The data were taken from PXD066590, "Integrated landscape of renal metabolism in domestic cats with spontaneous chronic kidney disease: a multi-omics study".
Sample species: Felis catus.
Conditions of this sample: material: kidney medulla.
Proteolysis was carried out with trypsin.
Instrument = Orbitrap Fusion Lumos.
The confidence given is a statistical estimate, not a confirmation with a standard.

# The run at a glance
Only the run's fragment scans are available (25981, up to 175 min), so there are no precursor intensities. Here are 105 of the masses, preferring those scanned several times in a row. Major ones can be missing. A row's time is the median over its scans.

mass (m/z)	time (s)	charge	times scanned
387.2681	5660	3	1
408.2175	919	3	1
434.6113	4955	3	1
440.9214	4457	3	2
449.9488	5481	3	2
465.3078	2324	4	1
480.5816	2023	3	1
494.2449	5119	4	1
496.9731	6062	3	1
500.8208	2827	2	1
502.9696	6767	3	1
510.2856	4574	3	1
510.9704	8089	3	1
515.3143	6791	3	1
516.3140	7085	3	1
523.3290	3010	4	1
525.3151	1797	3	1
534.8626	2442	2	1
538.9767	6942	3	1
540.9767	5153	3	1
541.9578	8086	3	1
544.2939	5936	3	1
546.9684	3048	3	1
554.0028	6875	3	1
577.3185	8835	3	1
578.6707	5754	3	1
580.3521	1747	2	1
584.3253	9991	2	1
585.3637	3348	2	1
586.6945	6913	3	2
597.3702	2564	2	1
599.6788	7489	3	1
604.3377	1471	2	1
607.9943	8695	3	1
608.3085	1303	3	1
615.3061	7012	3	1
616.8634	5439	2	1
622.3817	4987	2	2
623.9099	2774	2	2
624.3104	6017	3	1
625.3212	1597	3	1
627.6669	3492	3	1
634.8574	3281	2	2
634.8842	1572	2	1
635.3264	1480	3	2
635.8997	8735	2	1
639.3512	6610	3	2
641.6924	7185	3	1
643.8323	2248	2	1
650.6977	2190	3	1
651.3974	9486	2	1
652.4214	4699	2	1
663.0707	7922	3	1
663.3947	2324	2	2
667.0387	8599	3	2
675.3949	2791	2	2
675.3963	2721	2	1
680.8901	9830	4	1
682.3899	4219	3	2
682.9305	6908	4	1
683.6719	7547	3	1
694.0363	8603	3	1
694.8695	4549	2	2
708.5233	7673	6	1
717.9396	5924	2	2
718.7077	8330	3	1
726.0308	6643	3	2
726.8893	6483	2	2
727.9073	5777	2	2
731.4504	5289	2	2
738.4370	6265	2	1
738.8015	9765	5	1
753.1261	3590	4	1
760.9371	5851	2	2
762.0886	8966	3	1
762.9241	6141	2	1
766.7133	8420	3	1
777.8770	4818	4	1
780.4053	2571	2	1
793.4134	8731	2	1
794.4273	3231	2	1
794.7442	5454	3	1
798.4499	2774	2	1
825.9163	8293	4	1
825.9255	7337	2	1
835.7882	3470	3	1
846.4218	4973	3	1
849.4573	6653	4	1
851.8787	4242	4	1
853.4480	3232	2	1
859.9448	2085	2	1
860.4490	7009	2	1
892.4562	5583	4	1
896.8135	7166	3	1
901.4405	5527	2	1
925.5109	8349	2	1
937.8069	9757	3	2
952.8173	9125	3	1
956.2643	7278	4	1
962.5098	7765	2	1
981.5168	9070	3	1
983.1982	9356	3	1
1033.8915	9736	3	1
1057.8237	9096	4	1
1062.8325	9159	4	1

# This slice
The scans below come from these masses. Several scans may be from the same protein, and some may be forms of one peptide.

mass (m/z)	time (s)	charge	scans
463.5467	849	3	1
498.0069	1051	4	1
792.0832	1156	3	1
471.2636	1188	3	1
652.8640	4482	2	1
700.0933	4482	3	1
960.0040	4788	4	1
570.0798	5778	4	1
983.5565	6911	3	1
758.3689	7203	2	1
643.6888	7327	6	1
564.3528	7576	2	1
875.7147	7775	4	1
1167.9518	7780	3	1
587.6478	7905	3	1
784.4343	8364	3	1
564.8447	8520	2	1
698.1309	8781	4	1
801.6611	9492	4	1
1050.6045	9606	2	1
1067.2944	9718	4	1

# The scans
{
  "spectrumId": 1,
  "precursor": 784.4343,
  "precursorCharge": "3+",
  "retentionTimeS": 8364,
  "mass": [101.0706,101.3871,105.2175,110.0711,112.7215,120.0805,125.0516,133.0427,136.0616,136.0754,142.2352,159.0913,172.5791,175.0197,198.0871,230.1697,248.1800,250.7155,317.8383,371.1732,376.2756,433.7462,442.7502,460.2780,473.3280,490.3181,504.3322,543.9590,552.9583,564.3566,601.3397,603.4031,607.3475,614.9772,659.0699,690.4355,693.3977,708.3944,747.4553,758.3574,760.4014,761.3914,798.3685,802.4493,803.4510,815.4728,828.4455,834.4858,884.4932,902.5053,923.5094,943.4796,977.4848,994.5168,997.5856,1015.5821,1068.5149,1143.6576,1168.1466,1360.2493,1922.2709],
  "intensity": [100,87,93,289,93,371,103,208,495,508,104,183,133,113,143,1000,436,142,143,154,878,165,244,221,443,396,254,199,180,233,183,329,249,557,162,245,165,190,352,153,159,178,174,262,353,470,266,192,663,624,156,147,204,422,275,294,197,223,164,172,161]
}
Explained peaks:
- 376.2756: y1 +K[+229.1629]
- 490.3181: y2 +N
- 603.4031: y3 +I
- 690.4355: y4 +S
- 747.4553: y5 +G
- 834.4858: y6 +S
- 994.5168: y7 +C[+57.0215]
- 601.3397: b3 +[+229.1629]-LEE
- 815.4728: b5 +LT
- 902.5053: b6 +S
- 1015.5821: b7 +L
- 1143.6576: b8 +Q
- 977.4848: y7-NH3
- 760.4014: y12-NH3++
- 884.4932: b6-H2O
- 997.5856: b7-H2O
- 101.0706: immonium Q
- 133.0427: immonium C(cam)
- 230.1697: whole tag
Interpretation: [+229.1629]-LEELTSLQTLC[+57.0215]SGSINK[+229.1629] [99%]
Source protein: Transmembrane protein 120B (TMEM120B, A0ABI7Z250)

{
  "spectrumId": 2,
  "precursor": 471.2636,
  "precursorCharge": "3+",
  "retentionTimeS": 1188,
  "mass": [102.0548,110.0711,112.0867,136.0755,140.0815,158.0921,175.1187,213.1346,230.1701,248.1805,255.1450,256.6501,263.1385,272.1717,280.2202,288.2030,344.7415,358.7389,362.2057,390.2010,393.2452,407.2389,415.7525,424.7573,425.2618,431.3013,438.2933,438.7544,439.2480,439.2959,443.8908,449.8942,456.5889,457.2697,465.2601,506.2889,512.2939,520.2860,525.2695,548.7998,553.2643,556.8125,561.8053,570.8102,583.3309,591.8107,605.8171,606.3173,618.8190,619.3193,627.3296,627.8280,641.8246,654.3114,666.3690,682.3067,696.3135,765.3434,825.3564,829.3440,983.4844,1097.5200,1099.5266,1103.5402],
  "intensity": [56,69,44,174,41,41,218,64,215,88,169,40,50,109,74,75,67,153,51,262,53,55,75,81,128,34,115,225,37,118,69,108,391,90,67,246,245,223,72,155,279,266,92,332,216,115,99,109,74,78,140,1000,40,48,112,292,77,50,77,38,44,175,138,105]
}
Explained peaks:
- 175.1187: y1 +R
- 272.1717: y2 +P
- 696.3135: y5 +C[+57.0215]YT
- 825.3564: y6 +E
- 358.7389: b2++ +[+229.1629]-K[+229.1629]E
- 438.7544: b3++ +C[+57.0215]
- 520.2860: b4++ +Y
- 570.8102: b5++ +T
- 158.0921: y1-NH3
- 255.1450: y2-NH3
- 561.8053: b5-H2O++
- 465.2601: precursor-H2O+++
- 102.0548: immonium E
- 112.0867: immonium R-NH3
- 136.0755: immonium Y
- 230.1701: whole tag
Interpretation: [+229.1629]-K[+229.1629]EC[+57.0215]YTPR [99%]
Source protein: Sodium/glucose cotransporter 1 (ATP7B, A0ABI7XSU8)
Looks chimeric with: [+229.1629]-C[+57.0215]YEM[+15.9949]ASHLR, 3+, precursor 471.23. Ions: y2 288.2030, y3 425.2618, y4 512.2939, b2 553.2643, y5 583.3309, b3 682.3067, b4 829.3440

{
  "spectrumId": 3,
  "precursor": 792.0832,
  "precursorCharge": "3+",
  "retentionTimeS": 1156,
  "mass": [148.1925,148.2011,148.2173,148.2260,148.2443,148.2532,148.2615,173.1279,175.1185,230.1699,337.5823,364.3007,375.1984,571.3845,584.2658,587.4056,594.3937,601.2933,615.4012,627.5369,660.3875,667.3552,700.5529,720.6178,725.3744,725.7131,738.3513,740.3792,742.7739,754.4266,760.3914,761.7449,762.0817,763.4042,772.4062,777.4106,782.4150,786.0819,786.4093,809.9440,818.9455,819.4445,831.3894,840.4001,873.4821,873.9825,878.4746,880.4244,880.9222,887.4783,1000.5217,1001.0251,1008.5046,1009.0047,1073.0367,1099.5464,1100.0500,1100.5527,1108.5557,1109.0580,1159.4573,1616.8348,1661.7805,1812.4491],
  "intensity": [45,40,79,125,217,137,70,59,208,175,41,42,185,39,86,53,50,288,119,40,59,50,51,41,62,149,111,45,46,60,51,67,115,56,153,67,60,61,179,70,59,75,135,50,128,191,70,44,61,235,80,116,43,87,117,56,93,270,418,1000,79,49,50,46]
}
Explained peaks:
- 175.1185: y1 +R
- 375.1984: y3 +AE
- 601.2933: y5 +PE
- 738.3513: y6 +H
- 1159.4573: y9 +C[+57.0215]C[+57.0215]T
- 880.4244: y13++
- 725.3744: y15+++ +GK[+229.1629]
- 615.4012: b4
- 818.9455: b11++
- 887.4783: b12++ +H
- 1000.5217: b14++ +PE
- 1100.5527: b16++ +AE
- 584.2658: y5-NH3
- 809.9440: b11-H2O++
- 878.4746: b12-H2O++
- 173.1279: a2
- 587.4056: a4
- 786.0819: precursor-H2O+++
- 786.4093: precursor-NH3+++
- 230.1699: whole tag
- 725.7131: y15+++ isotope
- 819.4445: b11++ isotope
- 880.9222: y13++ isotope
- 1001.0251: b14++ isotope
Interpretation: SLGK[+229.1629]VGSK[+229.1629]C[+57.0215]C[+57.0215]THPEAER [80%]
Source protein: Albumin (ALB, P49064), if the peptide is right

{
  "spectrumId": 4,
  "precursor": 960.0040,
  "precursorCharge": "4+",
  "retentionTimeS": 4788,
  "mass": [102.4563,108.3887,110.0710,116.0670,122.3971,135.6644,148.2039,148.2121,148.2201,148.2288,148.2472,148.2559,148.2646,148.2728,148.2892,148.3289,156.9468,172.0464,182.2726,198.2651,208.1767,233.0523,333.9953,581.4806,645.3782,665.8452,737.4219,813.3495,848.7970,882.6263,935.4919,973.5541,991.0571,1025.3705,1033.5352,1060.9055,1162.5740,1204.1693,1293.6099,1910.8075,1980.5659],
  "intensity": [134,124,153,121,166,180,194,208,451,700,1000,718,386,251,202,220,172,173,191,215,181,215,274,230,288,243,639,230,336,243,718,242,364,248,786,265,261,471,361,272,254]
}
Explained peaks:
- 1033.5352: y7
- 1162.5740: y8 +E
- 1293.6099: y9 +M
- 645.3782: b4
- 737.4219: b9++
- 991.0571: b14++
- 1204.1693: b18++
- 848.7970: b19+++ +H
- 935.4919: b21+++ +ME
- 110.0710: immonium H
Interpretation: [+229.1629]-SQTVLEN[+0.9840]NK[+229.1629]PLPEALQGQHMEPSEEQSK[+229.1629] [55%]; alternatively [+229.1629]-SQTVLENN[+0.9840]K[+229.1629]PLPEALQGQHMEPSEEQSK[+229.1629] [30%]
Positional isomers that this scan does not fully resolve.
Source protein: Small ribosomal subunit protein mS23 (MRPS23, A0ABI7ZQP7)

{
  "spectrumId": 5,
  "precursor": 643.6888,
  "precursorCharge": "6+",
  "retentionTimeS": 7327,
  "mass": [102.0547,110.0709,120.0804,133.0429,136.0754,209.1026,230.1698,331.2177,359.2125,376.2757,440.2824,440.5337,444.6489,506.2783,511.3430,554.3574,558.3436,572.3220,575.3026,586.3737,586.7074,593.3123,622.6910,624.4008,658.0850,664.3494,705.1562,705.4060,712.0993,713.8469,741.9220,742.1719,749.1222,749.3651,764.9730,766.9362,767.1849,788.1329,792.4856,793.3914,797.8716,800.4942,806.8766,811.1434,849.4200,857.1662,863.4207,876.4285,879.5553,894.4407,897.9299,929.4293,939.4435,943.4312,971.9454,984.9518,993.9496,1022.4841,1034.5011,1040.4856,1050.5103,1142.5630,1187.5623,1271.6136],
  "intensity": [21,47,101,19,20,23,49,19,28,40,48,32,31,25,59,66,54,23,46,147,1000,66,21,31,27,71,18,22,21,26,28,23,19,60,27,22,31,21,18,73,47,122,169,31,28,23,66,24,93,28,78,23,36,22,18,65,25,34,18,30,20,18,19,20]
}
Explained peaks:
- 376.2757: y1 +K[+229.1629]
- 444.6489: y5+++
- 511.3430: y7+++ +AE
- 554.3574: y8+++ +E
- 879.5553: y9++ +P
- 586.7074: y9+++
- 624.4008: y10+++ +L
- 658.0850: y11+++ +T
- 749.1222: y13+++ +LC[+57.0215]
- 811.1434: y15+++ +AD
- 359.2125: b1 +[+229.1629]-E
- 506.2783: b2 +F
- 593.3123: b3 +S
- 664.3494: b4 +A
- 793.3914: b5 +E
- 894.4407: b6 +T
- 1142.5630: b8 +FT
- 713.8469: b10++ +FH
- 749.3651: b11++ +A
- 806.8766: b12++ +D
- 863.4207: b13++ +L
- 943.4312: b14++ +C[+57.0215]
- 993.9496: b15++ +T
- 575.3026: b3-H2O
- 876.4285: b6-H2O
- 1271.6136: b9-H2O
- 797.8716: b12-H2O++
- 984.9518: b15-H2O++
- 331.2177: a1
- 209.1026: internal-HA
- 558.3436: internal-AEK[+229.1629]
- 102.0547: immonium E
- 110.0709: immonium H
- 120.0804: immonium F
- 133.0429: immonium C(cam)
- 230.1698: whole tag
Interpretation: [+229.1629]-EFSAETFTFHADLC[+57.0215]TLPEAEK[+229.1629]QIK[+229.1629]K[+229.1629] [99%]
Source protein: Albumin (ALB, P49064)

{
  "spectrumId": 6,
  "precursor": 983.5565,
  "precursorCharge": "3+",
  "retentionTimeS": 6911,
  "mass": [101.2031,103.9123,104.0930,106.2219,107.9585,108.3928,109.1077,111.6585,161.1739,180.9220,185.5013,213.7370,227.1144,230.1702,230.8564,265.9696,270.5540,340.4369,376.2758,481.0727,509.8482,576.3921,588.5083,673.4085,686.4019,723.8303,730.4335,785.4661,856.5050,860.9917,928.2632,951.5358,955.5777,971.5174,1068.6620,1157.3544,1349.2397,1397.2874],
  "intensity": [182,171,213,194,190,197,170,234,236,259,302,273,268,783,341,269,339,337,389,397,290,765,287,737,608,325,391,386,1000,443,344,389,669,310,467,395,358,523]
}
Explained peaks:
- 376.2758: y1 +K[+229.1629]
- 576.3921: y3 +SL
- 673.4085: y8++
- 730.4335: y9++ +N
- 686.4019: b6
- 785.4661: b7 +V
- 856.5050: b8 +A
- 955.5777: b9 +V
- 1068.6620: b10 +L
- 230.1702: whole tag
Interpretation: [+229.1629]-GVVGGSVAVLC[+57.0215]PYNPK[+229.1629]EADSLK[+229.1629] via the M+1 peak [90%]
Source protein: Polymeric immunoglobulin receptor (PIGR, A0ABI7W8F2)

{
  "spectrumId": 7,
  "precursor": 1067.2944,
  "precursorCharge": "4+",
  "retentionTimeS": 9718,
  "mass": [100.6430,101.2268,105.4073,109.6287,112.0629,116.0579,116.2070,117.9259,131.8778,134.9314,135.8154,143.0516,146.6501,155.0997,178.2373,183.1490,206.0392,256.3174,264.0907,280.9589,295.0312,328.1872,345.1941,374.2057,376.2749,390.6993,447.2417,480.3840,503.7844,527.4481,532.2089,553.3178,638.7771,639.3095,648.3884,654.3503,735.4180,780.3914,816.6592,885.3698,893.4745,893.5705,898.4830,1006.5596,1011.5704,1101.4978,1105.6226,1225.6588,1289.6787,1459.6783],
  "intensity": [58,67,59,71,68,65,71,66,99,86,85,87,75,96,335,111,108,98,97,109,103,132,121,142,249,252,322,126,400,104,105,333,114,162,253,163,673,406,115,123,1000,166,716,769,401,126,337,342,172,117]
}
Explained peaks:
- 376.2749: y1 +K[+229.1629]
- 648.3884: y4 +GSQ
- 735.4180: y5 +S
- 898.4830: y6 +Y
- 1011.5704: y7 +L
- 1225.6588: y9 +DV
- 780.3914: b4
- 893.4745: b5 +L
- 1006.5596: b6 +L
- 1105.6226: b7 +V
- 1289.6787: b9-H2O
- 639.3095: a3
- 328.1872: internal-LVD
- 374.2057: internal-PIY
Interpretation: [+229.1629]-YNC[+57.0215]LLLVDSVASLC[+57.0215]GTPIYMDQQGIDVLYSGSQK[+229.1629] [90%]
Source protein: Alanine--glyoxylate aminotransferase (AGXT, P41689)

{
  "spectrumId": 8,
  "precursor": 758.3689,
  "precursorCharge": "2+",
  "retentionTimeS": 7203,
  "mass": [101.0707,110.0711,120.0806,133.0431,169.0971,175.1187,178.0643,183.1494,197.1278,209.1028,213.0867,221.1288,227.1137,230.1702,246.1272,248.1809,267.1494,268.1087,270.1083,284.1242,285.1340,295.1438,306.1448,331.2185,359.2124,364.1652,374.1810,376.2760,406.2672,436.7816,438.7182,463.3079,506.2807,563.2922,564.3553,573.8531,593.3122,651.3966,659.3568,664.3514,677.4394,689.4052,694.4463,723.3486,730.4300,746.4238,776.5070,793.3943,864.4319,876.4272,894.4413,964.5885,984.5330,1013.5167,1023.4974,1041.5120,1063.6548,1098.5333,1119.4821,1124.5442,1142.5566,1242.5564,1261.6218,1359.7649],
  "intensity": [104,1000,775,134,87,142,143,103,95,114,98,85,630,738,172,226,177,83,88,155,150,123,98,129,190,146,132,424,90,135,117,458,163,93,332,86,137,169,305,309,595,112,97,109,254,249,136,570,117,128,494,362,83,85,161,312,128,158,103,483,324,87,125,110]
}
Relative to scan 5, this peptide measures about 2341.37 Da lighter. Shared peaks include scan 5's b1, b2, b3, b4, b5, b6 and b8.
Explained peaks:
- 227.1137: y2 +HA
- 374.1810: y3 +F
- 723.3486: y6 +TFT
- 359.2124: b1 +[+229.1629]-E
- 506.2807: b2 +F
- 593.3122: b3 +S
- 664.3514: b4 +A
- 793.3943: b5 +E
- 894.4413: b6 +T
- 1041.5120: b7 +F
- 1142.5566: b8 +T
- 209.1028: y2-H2O
- 876.4272: b6-H2O
- 1023.4974: b7-H2O
- 1124.5442: b8-H2O
- 331.2185: a1
- 1013.5167: a7
- 285.1340: internal-FH
- 306.1448: internal-FSA
- 110.0711: immonium H
- 120.0806: immonium F
- 230.1702: whole tag
Interpretation: [+229.1629]-EFSAETFTFHA [99%]
Source protein: Albumin (ALB, P49064)

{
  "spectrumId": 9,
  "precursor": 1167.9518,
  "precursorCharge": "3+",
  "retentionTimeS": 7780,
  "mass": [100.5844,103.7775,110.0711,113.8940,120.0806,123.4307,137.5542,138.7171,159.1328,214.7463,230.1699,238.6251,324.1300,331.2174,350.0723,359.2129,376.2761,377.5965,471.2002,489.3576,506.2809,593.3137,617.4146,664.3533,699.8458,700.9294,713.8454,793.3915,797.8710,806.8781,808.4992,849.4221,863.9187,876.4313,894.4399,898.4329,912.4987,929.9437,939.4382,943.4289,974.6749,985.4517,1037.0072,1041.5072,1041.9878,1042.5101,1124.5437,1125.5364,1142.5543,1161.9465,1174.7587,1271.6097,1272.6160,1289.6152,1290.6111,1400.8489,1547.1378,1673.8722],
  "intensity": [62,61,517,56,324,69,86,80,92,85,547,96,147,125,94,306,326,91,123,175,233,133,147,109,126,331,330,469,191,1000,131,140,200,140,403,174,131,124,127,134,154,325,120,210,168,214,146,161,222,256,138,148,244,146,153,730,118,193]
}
Explained peaks:
- 376.2761: y1 +K[+229.1629]
- 489.3576: y2 +I
- 617.4146: y3 +Q
- 974.6749: y4 +K[+229.1629]
- 1174.7587: y6 +AE
- 1400.8489: y8 +PE
- 700.9294: y8++
- 359.2129: b1 +[+229.1629]-E
- 506.2809: b2 +F
- 593.3137: b3 +S
- 664.3533: b4 +A
- 793.3915: b5 +E
- 894.4399: b6 +T
- 1041.5072: b7 +F
- 1142.5543: b8 +T
- 1289.6152: b9 +F
- 713.8454: b10++ +H
- 806.8781: b12++ +AD
- 943.4289: b14++ +LC[+57.0215]
- 876.4313: b6-H2O
- 1124.5437: b8-H2O
- 1271.6097: b9-H2O
- 797.8710: b12-H2O++
- 331.2174: a1
- 324.1300: internal-HAD
- 471.2002: internal-FHAD
- 912.4987: internal-PEAEK[+229.1629]Q
- 110.0711: immonium H
- 120.0806: immonium F
- 230.1699: whole tag
- 1042.5101: b7 isotope
- 1272.6160: b9-H2O isotope
- 1290.6111: b9 isotope
Interpretation: [+229.1629]-EFSAETFTFHADLC[+57.0215]TLPEAEK[+229.1629]QIK[+229.1629] via the M+2 peak [99%]
Source protein: Albumin (ALB, P49064)

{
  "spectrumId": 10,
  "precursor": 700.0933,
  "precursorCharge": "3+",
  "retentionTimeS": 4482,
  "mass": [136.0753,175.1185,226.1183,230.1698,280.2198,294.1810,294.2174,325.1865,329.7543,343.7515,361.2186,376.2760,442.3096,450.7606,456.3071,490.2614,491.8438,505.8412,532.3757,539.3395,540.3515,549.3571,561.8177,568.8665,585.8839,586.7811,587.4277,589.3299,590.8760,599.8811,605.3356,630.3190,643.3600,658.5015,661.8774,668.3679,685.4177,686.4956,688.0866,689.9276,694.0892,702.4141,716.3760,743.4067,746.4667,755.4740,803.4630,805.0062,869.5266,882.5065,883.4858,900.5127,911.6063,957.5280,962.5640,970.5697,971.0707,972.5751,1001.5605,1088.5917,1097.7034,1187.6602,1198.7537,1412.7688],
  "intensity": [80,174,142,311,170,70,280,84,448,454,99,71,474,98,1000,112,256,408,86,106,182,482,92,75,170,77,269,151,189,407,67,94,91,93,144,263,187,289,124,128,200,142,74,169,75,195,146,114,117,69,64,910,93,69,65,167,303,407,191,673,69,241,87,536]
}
Explained peaks:
- 175.1185: y1 +R
- 361.2186: y3 +VS
- 490.2614: y4 +E
- 589.3299: y5 +V
- 702.4141: y6 +L
- 803.4630: y7 +T
- 900.5127: y8 +P
- 450.7606: y8++
- 1001.5605: y9 +T
- 1088.5917: y10 +S
- 1187.6602: y11 +V
- 1412.7688: y13 +PQ
- 587.4277: b1 +[+229.1629]-K[+229.1629]
- 294.2174: b1++
- 686.4956: b2 +V
- 343.7515: b2++
- 911.6063: b4 +PQ
- 456.3071: b4++
- 505.8412: b5++ +V
- 1097.7034: b6 +S
- 549.3571: b6++
- 1198.7537: b7 +T
- 599.8811: b7++
- 755.4740: b10++ +PTL
- 805.0062: b11++ +V
- 869.5266: b12++ +E
- 882.5065: y8-H2O
- 883.4858: y8-NH3
- 540.3515: b6-H2O++
- 590.8760: b7-H2O++
- 689.9276: b9-H2O++
- 746.4667: b10-H2O++
- 658.5015: a2
- 694.0892: precursor-H2O+++
- 226.1183: internal-PQ
- 325.1865: internal-VPQ
- 230.1698: whole tag
Interpretation: [+229.1629]-K[+229.1629]VPQVSTPTLVEVSR [99%]
Source protein: Albumin (ALB, P49064)

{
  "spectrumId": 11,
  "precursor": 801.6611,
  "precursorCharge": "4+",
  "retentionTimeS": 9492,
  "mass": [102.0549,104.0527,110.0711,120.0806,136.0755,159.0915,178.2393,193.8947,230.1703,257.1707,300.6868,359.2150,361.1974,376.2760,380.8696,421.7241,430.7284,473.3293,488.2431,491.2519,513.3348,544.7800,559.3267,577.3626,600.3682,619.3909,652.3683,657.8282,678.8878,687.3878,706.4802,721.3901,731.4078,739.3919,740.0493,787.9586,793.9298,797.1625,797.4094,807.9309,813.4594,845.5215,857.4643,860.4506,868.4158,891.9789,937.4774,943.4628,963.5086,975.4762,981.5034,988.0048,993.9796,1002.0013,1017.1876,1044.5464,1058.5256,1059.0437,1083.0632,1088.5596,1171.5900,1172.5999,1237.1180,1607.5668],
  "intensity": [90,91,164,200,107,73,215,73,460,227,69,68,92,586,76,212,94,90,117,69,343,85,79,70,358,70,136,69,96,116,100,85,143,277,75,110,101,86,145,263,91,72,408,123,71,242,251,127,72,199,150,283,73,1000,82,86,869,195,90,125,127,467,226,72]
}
Explained peaks:
- 376.2760: y1 +K[+229.1629]
- 513.3348: y2 +H
- 257.1707: y2++
- 600.3682: y3 +S
- 300.6868: y3++
- 731.4078: y4 +M
- 860.4506: y5 +E
- 430.7284: y5++
- 975.4762: y6 +D
- 488.2431: y6++
- 1088.5596: y7 +L
- 544.7800: y7++
- 359.2150: b1 +[+229.1629]-E
- 559.3267: b3 +SL
- 687.3878: b4 +Q
- 678.8878: b10++
- 807.9309: b12++ +EE
- 857.4643: b13++ +V
- 937.4774: b14++ +C[+57.0215]
- 1002.0013: b15++ +E
- 1172.5999: b18++ +ILD
- 1237.1180: b19++ +E
- 943.4628: b22+++ +MSH
- 421.7241: y5-H2O++
- 993.9796: y14-NH3++
- 797.1625: precursor-H2O++++
- 797.4094: precursor-NH3++++
- 102.0549: immonium E
- 104.0527: immonium M
- 110.0711: immonium H
- 230.1703: whole tag
Interpretation: [+229.1629]-ESLQSVDVLREEVC[+57.0215]EILDEMSHK[+229.1629] [99%]
Source protein: Dihydroxyacetone phosphate acyltransferase (GNPAT, A0ABI7XL19)

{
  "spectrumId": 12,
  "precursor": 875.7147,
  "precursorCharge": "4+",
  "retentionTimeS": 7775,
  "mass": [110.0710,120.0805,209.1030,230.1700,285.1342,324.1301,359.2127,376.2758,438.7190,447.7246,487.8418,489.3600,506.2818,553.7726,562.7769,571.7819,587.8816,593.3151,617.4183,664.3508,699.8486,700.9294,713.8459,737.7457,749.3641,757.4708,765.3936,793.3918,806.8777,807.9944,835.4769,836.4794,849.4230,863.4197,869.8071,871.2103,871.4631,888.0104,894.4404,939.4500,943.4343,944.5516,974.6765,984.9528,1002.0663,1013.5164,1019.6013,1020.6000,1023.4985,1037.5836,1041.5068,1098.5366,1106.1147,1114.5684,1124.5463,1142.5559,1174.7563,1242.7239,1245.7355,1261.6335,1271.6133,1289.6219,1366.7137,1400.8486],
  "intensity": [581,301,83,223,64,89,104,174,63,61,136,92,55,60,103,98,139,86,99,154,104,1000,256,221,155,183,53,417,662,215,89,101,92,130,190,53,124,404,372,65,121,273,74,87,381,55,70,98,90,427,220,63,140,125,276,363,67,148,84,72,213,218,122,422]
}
Compared with scan 5, the neutral mass is about 357.26 Da lighter. Shared peaks include that scan's b6, b8, b10++, b11++, b12++, b13++, b14++ and y1. Shifted by that mass, divided by the ion's charge: that scan's y9++ to 700.9294 (y8++ here).
Explained peaks:
- 376.2758: y1 +K[+229.1629]
- 489.3600: y2 +I
- 617.4183: y3 +Q
- 974.6765: y4 +K[+229.1629]
- 487.8418: y4++
- 1174.7563: y6 +AE
- 587.8816: y6++
- 1400.8486: y8 +PE
- 700.9294: y8++
- 757.4708: y9++ +L
- 807.9944: y10++ +T
- 888.0104: y11++ +C[+57.0215]
- 944.5516: y12++ +L
- 1002.0663: y13++ +D
- 1037.5836: y14++ +A
- 1106.1147: y15++ +H
- 737.7457: y15+++
- 359.2127: b1 +[+229.1629]-E
- 506.2818: b2 +F
- 593.3151: b3 +S
- 664.3508: b4 +A
- 793.3918: b5 +E
- 894.4404: b6 +T
- 1041.5068: b7 +F
- 1142.5559: b8 +T
- 1289.6219: b9 +F
- 713.8459: b10++ +H
- 749.3641: b11++ +A
- 806.8777: b12++ +D
- 863.4197: b13++ +L
- 943.4343: b14++ +C[+57.0215]
- 1023.4985: b7-H2O
- 1124.5463: b8-H2O
- 1271.6133: b9-H2O
- 984.9528: b15-H2O++
- 765.3936: a5
- 1013.5164: a7
- 1114.5684: a8
- 1261.6335: a9
- 871.2103: precursor-H2O++++
- 871.4631: precursor-NH3++++
- 209.1030: internal-HA
- 285.1342: internal-FH
- 324.1301: internal-HAD
- 110.0710: immonium H
- 120.0805: immonium F
- 230.1700: whole tag
Interpretation: [+229.1629]-EFSAETFTFHADLC[+57.0215]TLPEAEK[+229.1629]QIK[+229.1629] [99%]
Source protein: Albumin (ALB, P49064)

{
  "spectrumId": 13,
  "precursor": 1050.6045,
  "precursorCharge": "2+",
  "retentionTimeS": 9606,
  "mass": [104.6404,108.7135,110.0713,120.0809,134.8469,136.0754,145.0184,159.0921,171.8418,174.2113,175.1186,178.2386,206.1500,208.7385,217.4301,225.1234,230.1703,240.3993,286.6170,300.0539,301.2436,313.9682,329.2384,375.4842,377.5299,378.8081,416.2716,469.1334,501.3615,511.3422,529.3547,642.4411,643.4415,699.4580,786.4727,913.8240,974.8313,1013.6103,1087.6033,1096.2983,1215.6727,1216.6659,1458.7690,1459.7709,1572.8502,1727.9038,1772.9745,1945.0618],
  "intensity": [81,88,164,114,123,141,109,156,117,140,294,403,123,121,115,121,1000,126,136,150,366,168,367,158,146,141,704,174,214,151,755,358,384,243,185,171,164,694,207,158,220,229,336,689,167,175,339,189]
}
Explained peaks:
- 175.1186: y1 +R
- 786.4727: y8
- 1013.6103: y11 +GGI
- 1215.6727: y13 +SD
- 1458.7690: y15 +GW
- 329.2384: b1 +[+229.1629]-V
- 416.2716: b2 +S
- 529.3547: b3 +L
- 642.4411: b4 +L
- 699.4580: b5 +G
- 1087.6033: b8 +WSD
- 511.3422: b3-H2O
- 301.2436: a1
- 501.3615: a3
- 159.0921: immonium W
- 230.1703: whole tag
- 1216.6659: y13 isotope
Interpretation: [+229.1629]-VSLLGWSDGGITALIAAAR [99%]
Source protein: AB hydrolase-1 domain-containing protein (BPHL, A0ABI7ZMW6)

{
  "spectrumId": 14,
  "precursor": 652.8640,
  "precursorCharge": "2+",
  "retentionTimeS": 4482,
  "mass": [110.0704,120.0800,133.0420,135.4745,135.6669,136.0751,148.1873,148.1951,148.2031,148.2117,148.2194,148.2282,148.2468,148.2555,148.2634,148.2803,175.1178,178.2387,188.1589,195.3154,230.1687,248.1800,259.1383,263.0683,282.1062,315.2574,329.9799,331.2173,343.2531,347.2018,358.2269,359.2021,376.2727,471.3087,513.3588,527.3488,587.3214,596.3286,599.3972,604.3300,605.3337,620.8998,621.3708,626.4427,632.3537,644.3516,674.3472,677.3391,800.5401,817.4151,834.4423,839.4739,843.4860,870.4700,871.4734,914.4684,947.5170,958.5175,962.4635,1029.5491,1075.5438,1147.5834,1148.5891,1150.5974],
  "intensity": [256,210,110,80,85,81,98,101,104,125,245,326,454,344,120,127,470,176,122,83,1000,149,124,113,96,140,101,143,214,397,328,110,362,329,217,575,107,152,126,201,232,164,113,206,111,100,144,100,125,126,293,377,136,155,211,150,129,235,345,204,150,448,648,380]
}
Explained peaks:
- 175.1178: y1 +R
- 347.2018: y3 +AT
- 962.4635: y9
- 343.2531: b1 +[+229.1629]-I
- 513.3588: b3 +GL
- 626.4427: b4 +L
- 843.4860: b6 +GC[+57.0215]
- 958.5175: b7 +N[+0.9840]
- 1029.5491: b8 +A
- 259.1383: y2-NH3
- 315.2574: a1
- 644.3516: precursor-NH3++
- 133.0420: immonium C(cam)
- 230.1687: whole tag
Interpretation: [+229.1629]-IGLLGC[+57.0215]N[+0.9840]ATR [99%]
Source protein: Alanine--glyoxylate aminotransferase (AGXT, P41689)

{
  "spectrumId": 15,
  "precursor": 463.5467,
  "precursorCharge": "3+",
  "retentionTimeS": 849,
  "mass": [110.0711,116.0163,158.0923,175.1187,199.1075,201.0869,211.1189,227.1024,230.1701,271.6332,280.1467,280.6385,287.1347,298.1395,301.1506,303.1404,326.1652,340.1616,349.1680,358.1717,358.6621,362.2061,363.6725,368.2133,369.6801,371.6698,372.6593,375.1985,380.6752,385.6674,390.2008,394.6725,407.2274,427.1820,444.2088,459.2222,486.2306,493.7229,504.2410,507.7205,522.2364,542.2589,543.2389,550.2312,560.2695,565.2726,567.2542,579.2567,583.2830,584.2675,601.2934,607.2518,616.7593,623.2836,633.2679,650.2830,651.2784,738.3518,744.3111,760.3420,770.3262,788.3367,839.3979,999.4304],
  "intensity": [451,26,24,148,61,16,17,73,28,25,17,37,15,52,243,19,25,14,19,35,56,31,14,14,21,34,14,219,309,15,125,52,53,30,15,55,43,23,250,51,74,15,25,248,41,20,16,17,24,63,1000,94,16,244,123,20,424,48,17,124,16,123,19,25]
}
Explained peaks:
- 175.1187: y1 +R
- 375.1985: y3 +AE
- 504.2410: y4 +E
- 601.2934: y5 +P
- 301.1506: y5++
- 738.3518: y6 +H
- 369.6801: y6++
- 839.3979: y7 +T
- 999.4304: y8 +C[+57.0215]
- 390.2008: b1 +[+229.1629]-C[+57.0215]
- 550.2312: b2 +C[+57.0215]
- 651.2784: b3 +T
- 788.3367: b4 +H
- 394.6725: b4++
- 507.7205: b6++ +PE
- 543.2389: b7++ +A
- 158.0923: y1-NH3
- 287.1347: y2-NH3
- 358.1717: y3-NH3
- 486.2306: y4-H2O
- 583.2830: y5-H2O
- 584.2675: y5-NH3
- 633.2679: b3-H2O
- 770.3262: b4-H2O
- 385.6674: b4-H2O++
- 362.2061: a1
- 522.2364: a2
- 623.2836: a3
- 760.3420: a4
- 199.1075: internal-PE-CO
- 201.0869: internal-EA
- 227.1024: internal-PE
- 298.1395: internal-PEA
- 427.1820: internal-PEAE
- 110.0711: immonium H
- 230.1701: whole tag
Interpretation: [+229.1629]-C[+57.0215]C[+57.0215]THPEAER [99%]
Source protein: Albumin (ALB, P49064)

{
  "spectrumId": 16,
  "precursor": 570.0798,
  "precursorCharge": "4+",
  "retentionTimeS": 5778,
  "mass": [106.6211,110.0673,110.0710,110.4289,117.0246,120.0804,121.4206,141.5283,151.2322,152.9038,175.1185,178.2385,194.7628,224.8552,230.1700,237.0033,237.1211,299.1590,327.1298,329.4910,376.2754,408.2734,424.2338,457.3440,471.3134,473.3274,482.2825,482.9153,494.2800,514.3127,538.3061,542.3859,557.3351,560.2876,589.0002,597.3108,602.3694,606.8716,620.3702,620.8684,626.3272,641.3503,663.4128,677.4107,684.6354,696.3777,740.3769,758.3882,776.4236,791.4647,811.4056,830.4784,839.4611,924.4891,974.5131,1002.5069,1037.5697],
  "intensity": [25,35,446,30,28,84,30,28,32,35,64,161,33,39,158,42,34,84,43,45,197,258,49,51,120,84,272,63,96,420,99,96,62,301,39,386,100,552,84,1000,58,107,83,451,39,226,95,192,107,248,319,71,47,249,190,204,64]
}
Explained peaks:
- 175.1185: y1 +R
- 482.2825: y4 +GHI
- 597.3108: y5 +N[+0.9840]
- 299.1590: y5++
- 696.3777: y6 +V
- 811.4056: y7 +D
- 924.4891: y8 +L
- 1037.5697: y9 +L
- 408.2734: b3++ +[+229.1629]-DIK[+229.1629]
- 514.3127: b5++ +PD
- 620.8684: b7++ +NV
- 677.4107: b8++ +L
- 791.4647: b10++ +LD
- 327.1298: internal-PDN
- 110.0710: immonium H
- 230.1700: whole tag
Interpretation: [+229.1629]-DIK[+229.1629]PDNVLLDVN[+0.9840]GHIR [99%]
Source protein: non-specific serine/threonine protein kinase (CDC42BPB, A0ABI7X6C2)

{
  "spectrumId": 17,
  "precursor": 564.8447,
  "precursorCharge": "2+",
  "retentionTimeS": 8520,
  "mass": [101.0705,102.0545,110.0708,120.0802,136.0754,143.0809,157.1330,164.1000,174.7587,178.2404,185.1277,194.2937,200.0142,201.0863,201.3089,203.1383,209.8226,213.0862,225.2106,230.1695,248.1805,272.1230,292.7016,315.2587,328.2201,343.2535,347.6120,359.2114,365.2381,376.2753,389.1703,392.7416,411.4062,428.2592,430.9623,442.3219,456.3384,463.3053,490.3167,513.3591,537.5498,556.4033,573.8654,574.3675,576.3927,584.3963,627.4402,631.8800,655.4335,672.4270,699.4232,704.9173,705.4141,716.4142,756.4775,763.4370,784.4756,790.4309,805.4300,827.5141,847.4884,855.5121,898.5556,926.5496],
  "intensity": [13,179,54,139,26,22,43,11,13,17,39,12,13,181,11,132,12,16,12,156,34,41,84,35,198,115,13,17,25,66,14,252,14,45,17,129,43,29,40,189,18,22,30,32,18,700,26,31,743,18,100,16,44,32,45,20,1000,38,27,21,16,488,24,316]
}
Explained peaks:
- 203.1383: y2 +LA
- 343.2535: b1 +[+229.1629]-L
- 442.3219: b2 +V
- 513.3591: b3 +A
- 584.3963: b4 +A
- 655.4335: b5 +A
- 784.4756: b6 +Q[+0.9840]
- 855.5121: b7 +A
- 926.5496: b8 +A
- 185.1277: y2-H2O
- 315.2587: a1
- 556.4033: a4
- 627.4402: a5
- 756.4775: a6
- 827.5141: a7
- 898.5556: a8
- 143.0809: internal-AA
- 201.0863: internal-AQ[+0.9840]
- 272.1230: internal-AAQ[+0.9840]
- 230.1695: whole tag
Interpretation: [+229.1629]-LVAAAQ[+0.9840]AALA [99%]
Source protein: Albumin (ALB, P49064)

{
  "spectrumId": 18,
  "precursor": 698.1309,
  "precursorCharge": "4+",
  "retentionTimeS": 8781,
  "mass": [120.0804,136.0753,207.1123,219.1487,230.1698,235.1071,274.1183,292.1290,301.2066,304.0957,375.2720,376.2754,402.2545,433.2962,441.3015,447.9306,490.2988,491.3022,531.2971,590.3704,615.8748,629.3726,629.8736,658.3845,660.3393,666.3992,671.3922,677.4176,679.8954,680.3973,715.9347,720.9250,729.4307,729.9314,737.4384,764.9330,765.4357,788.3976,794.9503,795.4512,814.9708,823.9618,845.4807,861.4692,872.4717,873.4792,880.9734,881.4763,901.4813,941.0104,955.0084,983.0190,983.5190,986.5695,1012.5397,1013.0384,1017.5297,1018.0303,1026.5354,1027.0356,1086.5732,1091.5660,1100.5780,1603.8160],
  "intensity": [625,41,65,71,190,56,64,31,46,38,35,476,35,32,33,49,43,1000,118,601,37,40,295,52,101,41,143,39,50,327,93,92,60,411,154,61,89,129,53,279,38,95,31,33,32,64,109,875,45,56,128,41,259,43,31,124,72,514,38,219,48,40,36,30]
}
Explained peaks:
- 376.2754: y1 +K[+229.1629]
- 491.3022: y2 +D
- 590.3704: y3 +V
- 737.4384: y4 +F
- 301.2066: b1 +[+229.1629]-A
- 402.2545: b2 +T
- 531.2971: b3 +E
- 660.3393: b4 +E
- 788.3976: b5 +Q
- 901.4813: b6 +L
- 629.8736: b7++ +K[+229.1629]
- 680.3973: b8++ +T
- 729.9314: b9++ +V
- 795.4512: b10++ +M
- 823.9618: b11++ +G
- 955.0084: b13++ +DF
- 983.5190: b14++ +G
- 1027.0356: b15++ +S
- 1100.5780: b16++ +F
- 671.3922: b8-H2O++
- 720.9250: b9-H2O++
- 872.4717: b12-H2O++
- 1018.0303: b15-H2O++
- 1091.5660: b16-H2O++
- 207.1123: internal-SF-CO
- 235.1071: internal-SF
- 274.1183: internal-FGS-H2O
- 292.1290: internal-FGS
- 304.0957: internal-MGD
- 120.0804: immonium F
- 230.1698: whole tag
Interpretation: [+229.1629]-ATEEQLK[+229.1629]TVMGDFGSFVDK[+229.1629] [99%]
Source protein: Albumin (ALB, P49064)

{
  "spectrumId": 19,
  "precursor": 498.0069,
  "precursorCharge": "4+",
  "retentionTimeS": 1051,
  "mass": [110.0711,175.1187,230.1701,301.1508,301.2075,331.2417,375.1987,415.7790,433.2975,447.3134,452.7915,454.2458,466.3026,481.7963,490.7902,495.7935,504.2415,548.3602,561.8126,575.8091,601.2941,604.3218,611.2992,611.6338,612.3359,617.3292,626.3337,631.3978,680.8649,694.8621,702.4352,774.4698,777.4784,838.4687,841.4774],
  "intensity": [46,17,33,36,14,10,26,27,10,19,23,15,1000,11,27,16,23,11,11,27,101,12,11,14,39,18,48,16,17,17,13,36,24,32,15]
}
Against scan 15, this peptide measures about 600.38 Da heavier. Recurring here: that scan's y1, y3, y4, y5 and y5++. Shifted by that mass, divided by the ion's charge: scan 15's b4++ to 694.8621 (b8++ here).
Explained peaks:
- 175.1187: y1 +R
- 375.1987: y3 +AE
- 504.2415: y4 +E
- 601.2941: y5 +P
- 301.1508: y5++
- 415.7790: b4++
- 495.7935: b5++ +C[+57.0215]
- 575.8091: b6++ +C[+57.0215]
- 626.3337: b7++ +T
- 694.8621: b8++ +H
- 617.3292: b7-H2O++
- 110.0711: immonium H
- 230.1701: whole tag
Interpretation: [+229.1629]-VGSK[+229.1629]C[+57.0215]C[+57.0215]THPEAER [99%]
Source protein: Albumin (ALB, P49064)

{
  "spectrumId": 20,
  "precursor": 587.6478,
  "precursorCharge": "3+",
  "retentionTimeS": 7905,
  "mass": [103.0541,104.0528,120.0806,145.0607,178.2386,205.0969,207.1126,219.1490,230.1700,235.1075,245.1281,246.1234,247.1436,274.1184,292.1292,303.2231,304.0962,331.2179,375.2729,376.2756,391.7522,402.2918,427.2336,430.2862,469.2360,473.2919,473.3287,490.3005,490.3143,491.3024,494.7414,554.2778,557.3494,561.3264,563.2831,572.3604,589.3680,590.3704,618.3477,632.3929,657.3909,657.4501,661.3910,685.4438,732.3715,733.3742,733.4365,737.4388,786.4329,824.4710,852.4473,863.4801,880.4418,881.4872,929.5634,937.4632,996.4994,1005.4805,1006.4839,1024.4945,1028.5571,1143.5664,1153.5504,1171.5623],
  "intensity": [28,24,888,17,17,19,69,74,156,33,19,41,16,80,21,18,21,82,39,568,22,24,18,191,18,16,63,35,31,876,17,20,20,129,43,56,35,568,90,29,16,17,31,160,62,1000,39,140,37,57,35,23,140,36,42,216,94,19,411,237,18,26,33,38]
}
Relative to scan 18, the neutral mass is about 1028.57 Da lighter. Shared peaks include that scan's y1, y2, y3 and y4.
Explained peaks:
- 376.2756: y1 +K[+229.1629]
- 491.3024: y2 +D
- 590.3704: y3 +V
- 737.4388: y4 +F
- 824.4710: y5 +S
- 881.4872: y6 +G
- 1028.5571: y7 +F
- 331.2179: b1 +[+229.1629]-T
- 430.2862: b2 +V
- 561.3264: b3 +M
- 618.3477: b4 +G
- 733.3742: b5 +D
- 880.4418: b6 +F
- 937.4632: b7 +G
- 1024.4945: b8 +S
- 1171.5623: b9 +F
- 473.2919: y2-H2O
- 572.3604: y3-H2O
- 863.4801: y6-H2O
- 1006.4839: b8-H2O
- 1153.5504: b9-H2O
- 303.2231: a1
- 402.2918: a2
- 852.4473: a6
- 996.4994: a8
- 1143.5664: a9
- 145.0607: internal-GS
- 205.0969: internal-FG
- 207.1126: internal-SF-CO
- 219.1490: internal-FV-CO
- 235.1075: internal-SF
- 247.1436: internal-FV
- 274.1184: internal-FGS-H2O
- 292.1292: internal-FGS
- 304.0962: internal-MGD
- 104.0528: immonium M
- 120.0806: immonium F
- 230.1700: whole tag
Interpretation: [+229.1629]-TVMGDFGSFVDK[+229.1629] [99%]
Source protein: Albumin (ALB, P49064)

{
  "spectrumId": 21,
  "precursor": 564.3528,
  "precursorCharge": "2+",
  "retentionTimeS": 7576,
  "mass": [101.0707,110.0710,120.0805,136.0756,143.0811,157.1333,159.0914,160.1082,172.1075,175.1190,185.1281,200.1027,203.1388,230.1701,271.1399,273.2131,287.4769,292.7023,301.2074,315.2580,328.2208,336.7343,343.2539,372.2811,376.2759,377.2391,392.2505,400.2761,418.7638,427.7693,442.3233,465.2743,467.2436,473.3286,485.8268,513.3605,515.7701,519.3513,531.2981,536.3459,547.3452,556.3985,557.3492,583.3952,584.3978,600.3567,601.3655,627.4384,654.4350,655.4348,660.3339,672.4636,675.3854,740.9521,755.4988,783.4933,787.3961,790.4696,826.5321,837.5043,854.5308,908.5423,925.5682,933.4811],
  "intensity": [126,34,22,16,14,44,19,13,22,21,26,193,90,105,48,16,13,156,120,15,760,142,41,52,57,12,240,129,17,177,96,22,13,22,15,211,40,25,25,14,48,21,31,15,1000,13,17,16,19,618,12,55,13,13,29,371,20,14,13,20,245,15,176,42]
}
Relative to scan 17, this peptide measures about 0.98 Da lighter. Recurring here: scan 17's b1, b2, b3, b4, b5 and y2. Moved by the same mass: scan 17's b6 to 783.4933, b7 to 854.5308, b8 to 925.5682.
Explained peaks:
- 203.1388: y2 +LA
- 343.2539: b1 +[+229.1629]-L
- 442.3233: b2 +V
- 513.3605: b3 +A
- 584.3978: b4 +A
- 655.4348: b5 +A
- 783.4933: b6 +Q
- 854.5308: b7 +A
- 925.5682: b8 +A
- 185.1281: y2-H2O
- 837.5043: b7-NH3
- 908.5423: b8-NH3
- 315.2580: a1
- 556.3985: a4
- 627.4384: a5
- 755.4988: a6
- 826.5321: a7
- 143.0811: internal-AA
- 172.1075: internal-AQ-CO
- 200.1027: internal-AQ
- 271.1399: internal-AAQ
- 101.0707: immonium Q
- 230.1701: whole tag
Interpretation: [+229.1629]-LVAAAQAALA [99%]
Source protein: Albumin (ALB, P49064)

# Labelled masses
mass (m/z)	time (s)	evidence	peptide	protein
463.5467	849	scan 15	[+229.1629]-C[+57.0215]C[+57.0215]THPEAER	ALB
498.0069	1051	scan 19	[+229.1629]-VGSK[+229.1629]C[+57.0215]C[+57.0215]THPEAER	ALB
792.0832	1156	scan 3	SLGK[+229.1629]VGSK[+229.1629]C[+57.0215]C[+57.0215]THPEAER (uncertain)	ALB, if the peptide is right
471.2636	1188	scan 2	[+229.1629]-K[+229.1629]EC[+57.0215]YTPR	ATP7B
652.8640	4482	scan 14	[+229.1629]-IGLLGC[+57.0215]N[+0.9840]ATR	AGXT
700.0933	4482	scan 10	[+229.1629]-K[+229.1629]VPQVSTPTLVEVSR	ALB
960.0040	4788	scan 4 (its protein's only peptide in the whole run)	[+229.1629]-SQTVLEN[+0.9840]NK[+229.1629]PLPEALQGQHMEPSEEQSK[+229.1629] (site uncertain)	MRPS23 (rests on one peptide)
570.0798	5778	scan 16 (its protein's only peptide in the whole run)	[+229.1629]-DIK[+229.1629]PDNVLLDVN[+0.9840]GHIR	CDC42BPB (rests on one peptide)
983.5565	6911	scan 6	[+229.1629]-GVVGGSVAVLC[+57.0215]PYNPK[+229.1629]EADSLK[+229.1629] via the M+1 peak	PIGR
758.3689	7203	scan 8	[+229.1629]-EFSAETFTFHA	ALB
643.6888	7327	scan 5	[+229.1629]-EFSAETFTFHADLC[+57.0215]TLPEAEK[+229.1629]QIK[+229.1629]K[+229.1629]	ALB
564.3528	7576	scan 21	[+229.1629]-LVAAAQAALA	ALB
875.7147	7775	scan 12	[+229.1629]-EFSAETFTFHADLC[+57.0215]TLPEAEK[+229.1629]QIK[+229.1629]	ALB
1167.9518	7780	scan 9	[+229.1629]-EFSAETFTFHADLC[+57.0215]TLPEAEK[+229.1629]QIK[+229.1629] via the M+2 peak	ALB
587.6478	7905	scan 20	[+229.1629]-TVMGDFGSFVDK[+229.1629]	ALB
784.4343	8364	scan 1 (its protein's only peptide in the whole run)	[+229.1629]-LEELTSLQTLC[+57.0215]SGSINK[+229.1629]	TMEM120B (rests on one peptide)
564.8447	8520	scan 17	[+229.1629]-LVAAAQ[+0.9840]AALA	ALB
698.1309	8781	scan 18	[+229.1629]-ATEEQLK[+229.1629]TVMGDFGSFVDK[+229.1629]	ALB
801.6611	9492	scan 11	[+229.1629]-ESLQSVDVLREEVC[+57.0215]EILDEMSHK[+229.1629]	GNPAT
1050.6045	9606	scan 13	[+229.1629]-VSLLGWSDGGITALIAAAR	BPHL
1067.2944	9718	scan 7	[+229.1629]-YNC[+57.0215]LLLVDSVASLC[+57.0215]GTPIYMDQQGIDVLYSGSQK[+229.1629]	AGXT

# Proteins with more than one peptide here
- Scans 5, 8, 9, 10, 12, 15, 17, 18, 19, 20 and 21: 9 peptides of Albumin (ALB, P49064). These scans cover residues 438-452, 457-469, 525-549, 563-581 and 599-608 of its 608 residues. Scan 3 may belong here too.
- Scans 7 and 14: 2 peptides of Alanine--glyoxylate aminotransferase (AGXT, P41689). These scans cover residues 198-231 and 383-392 of its 414 residues.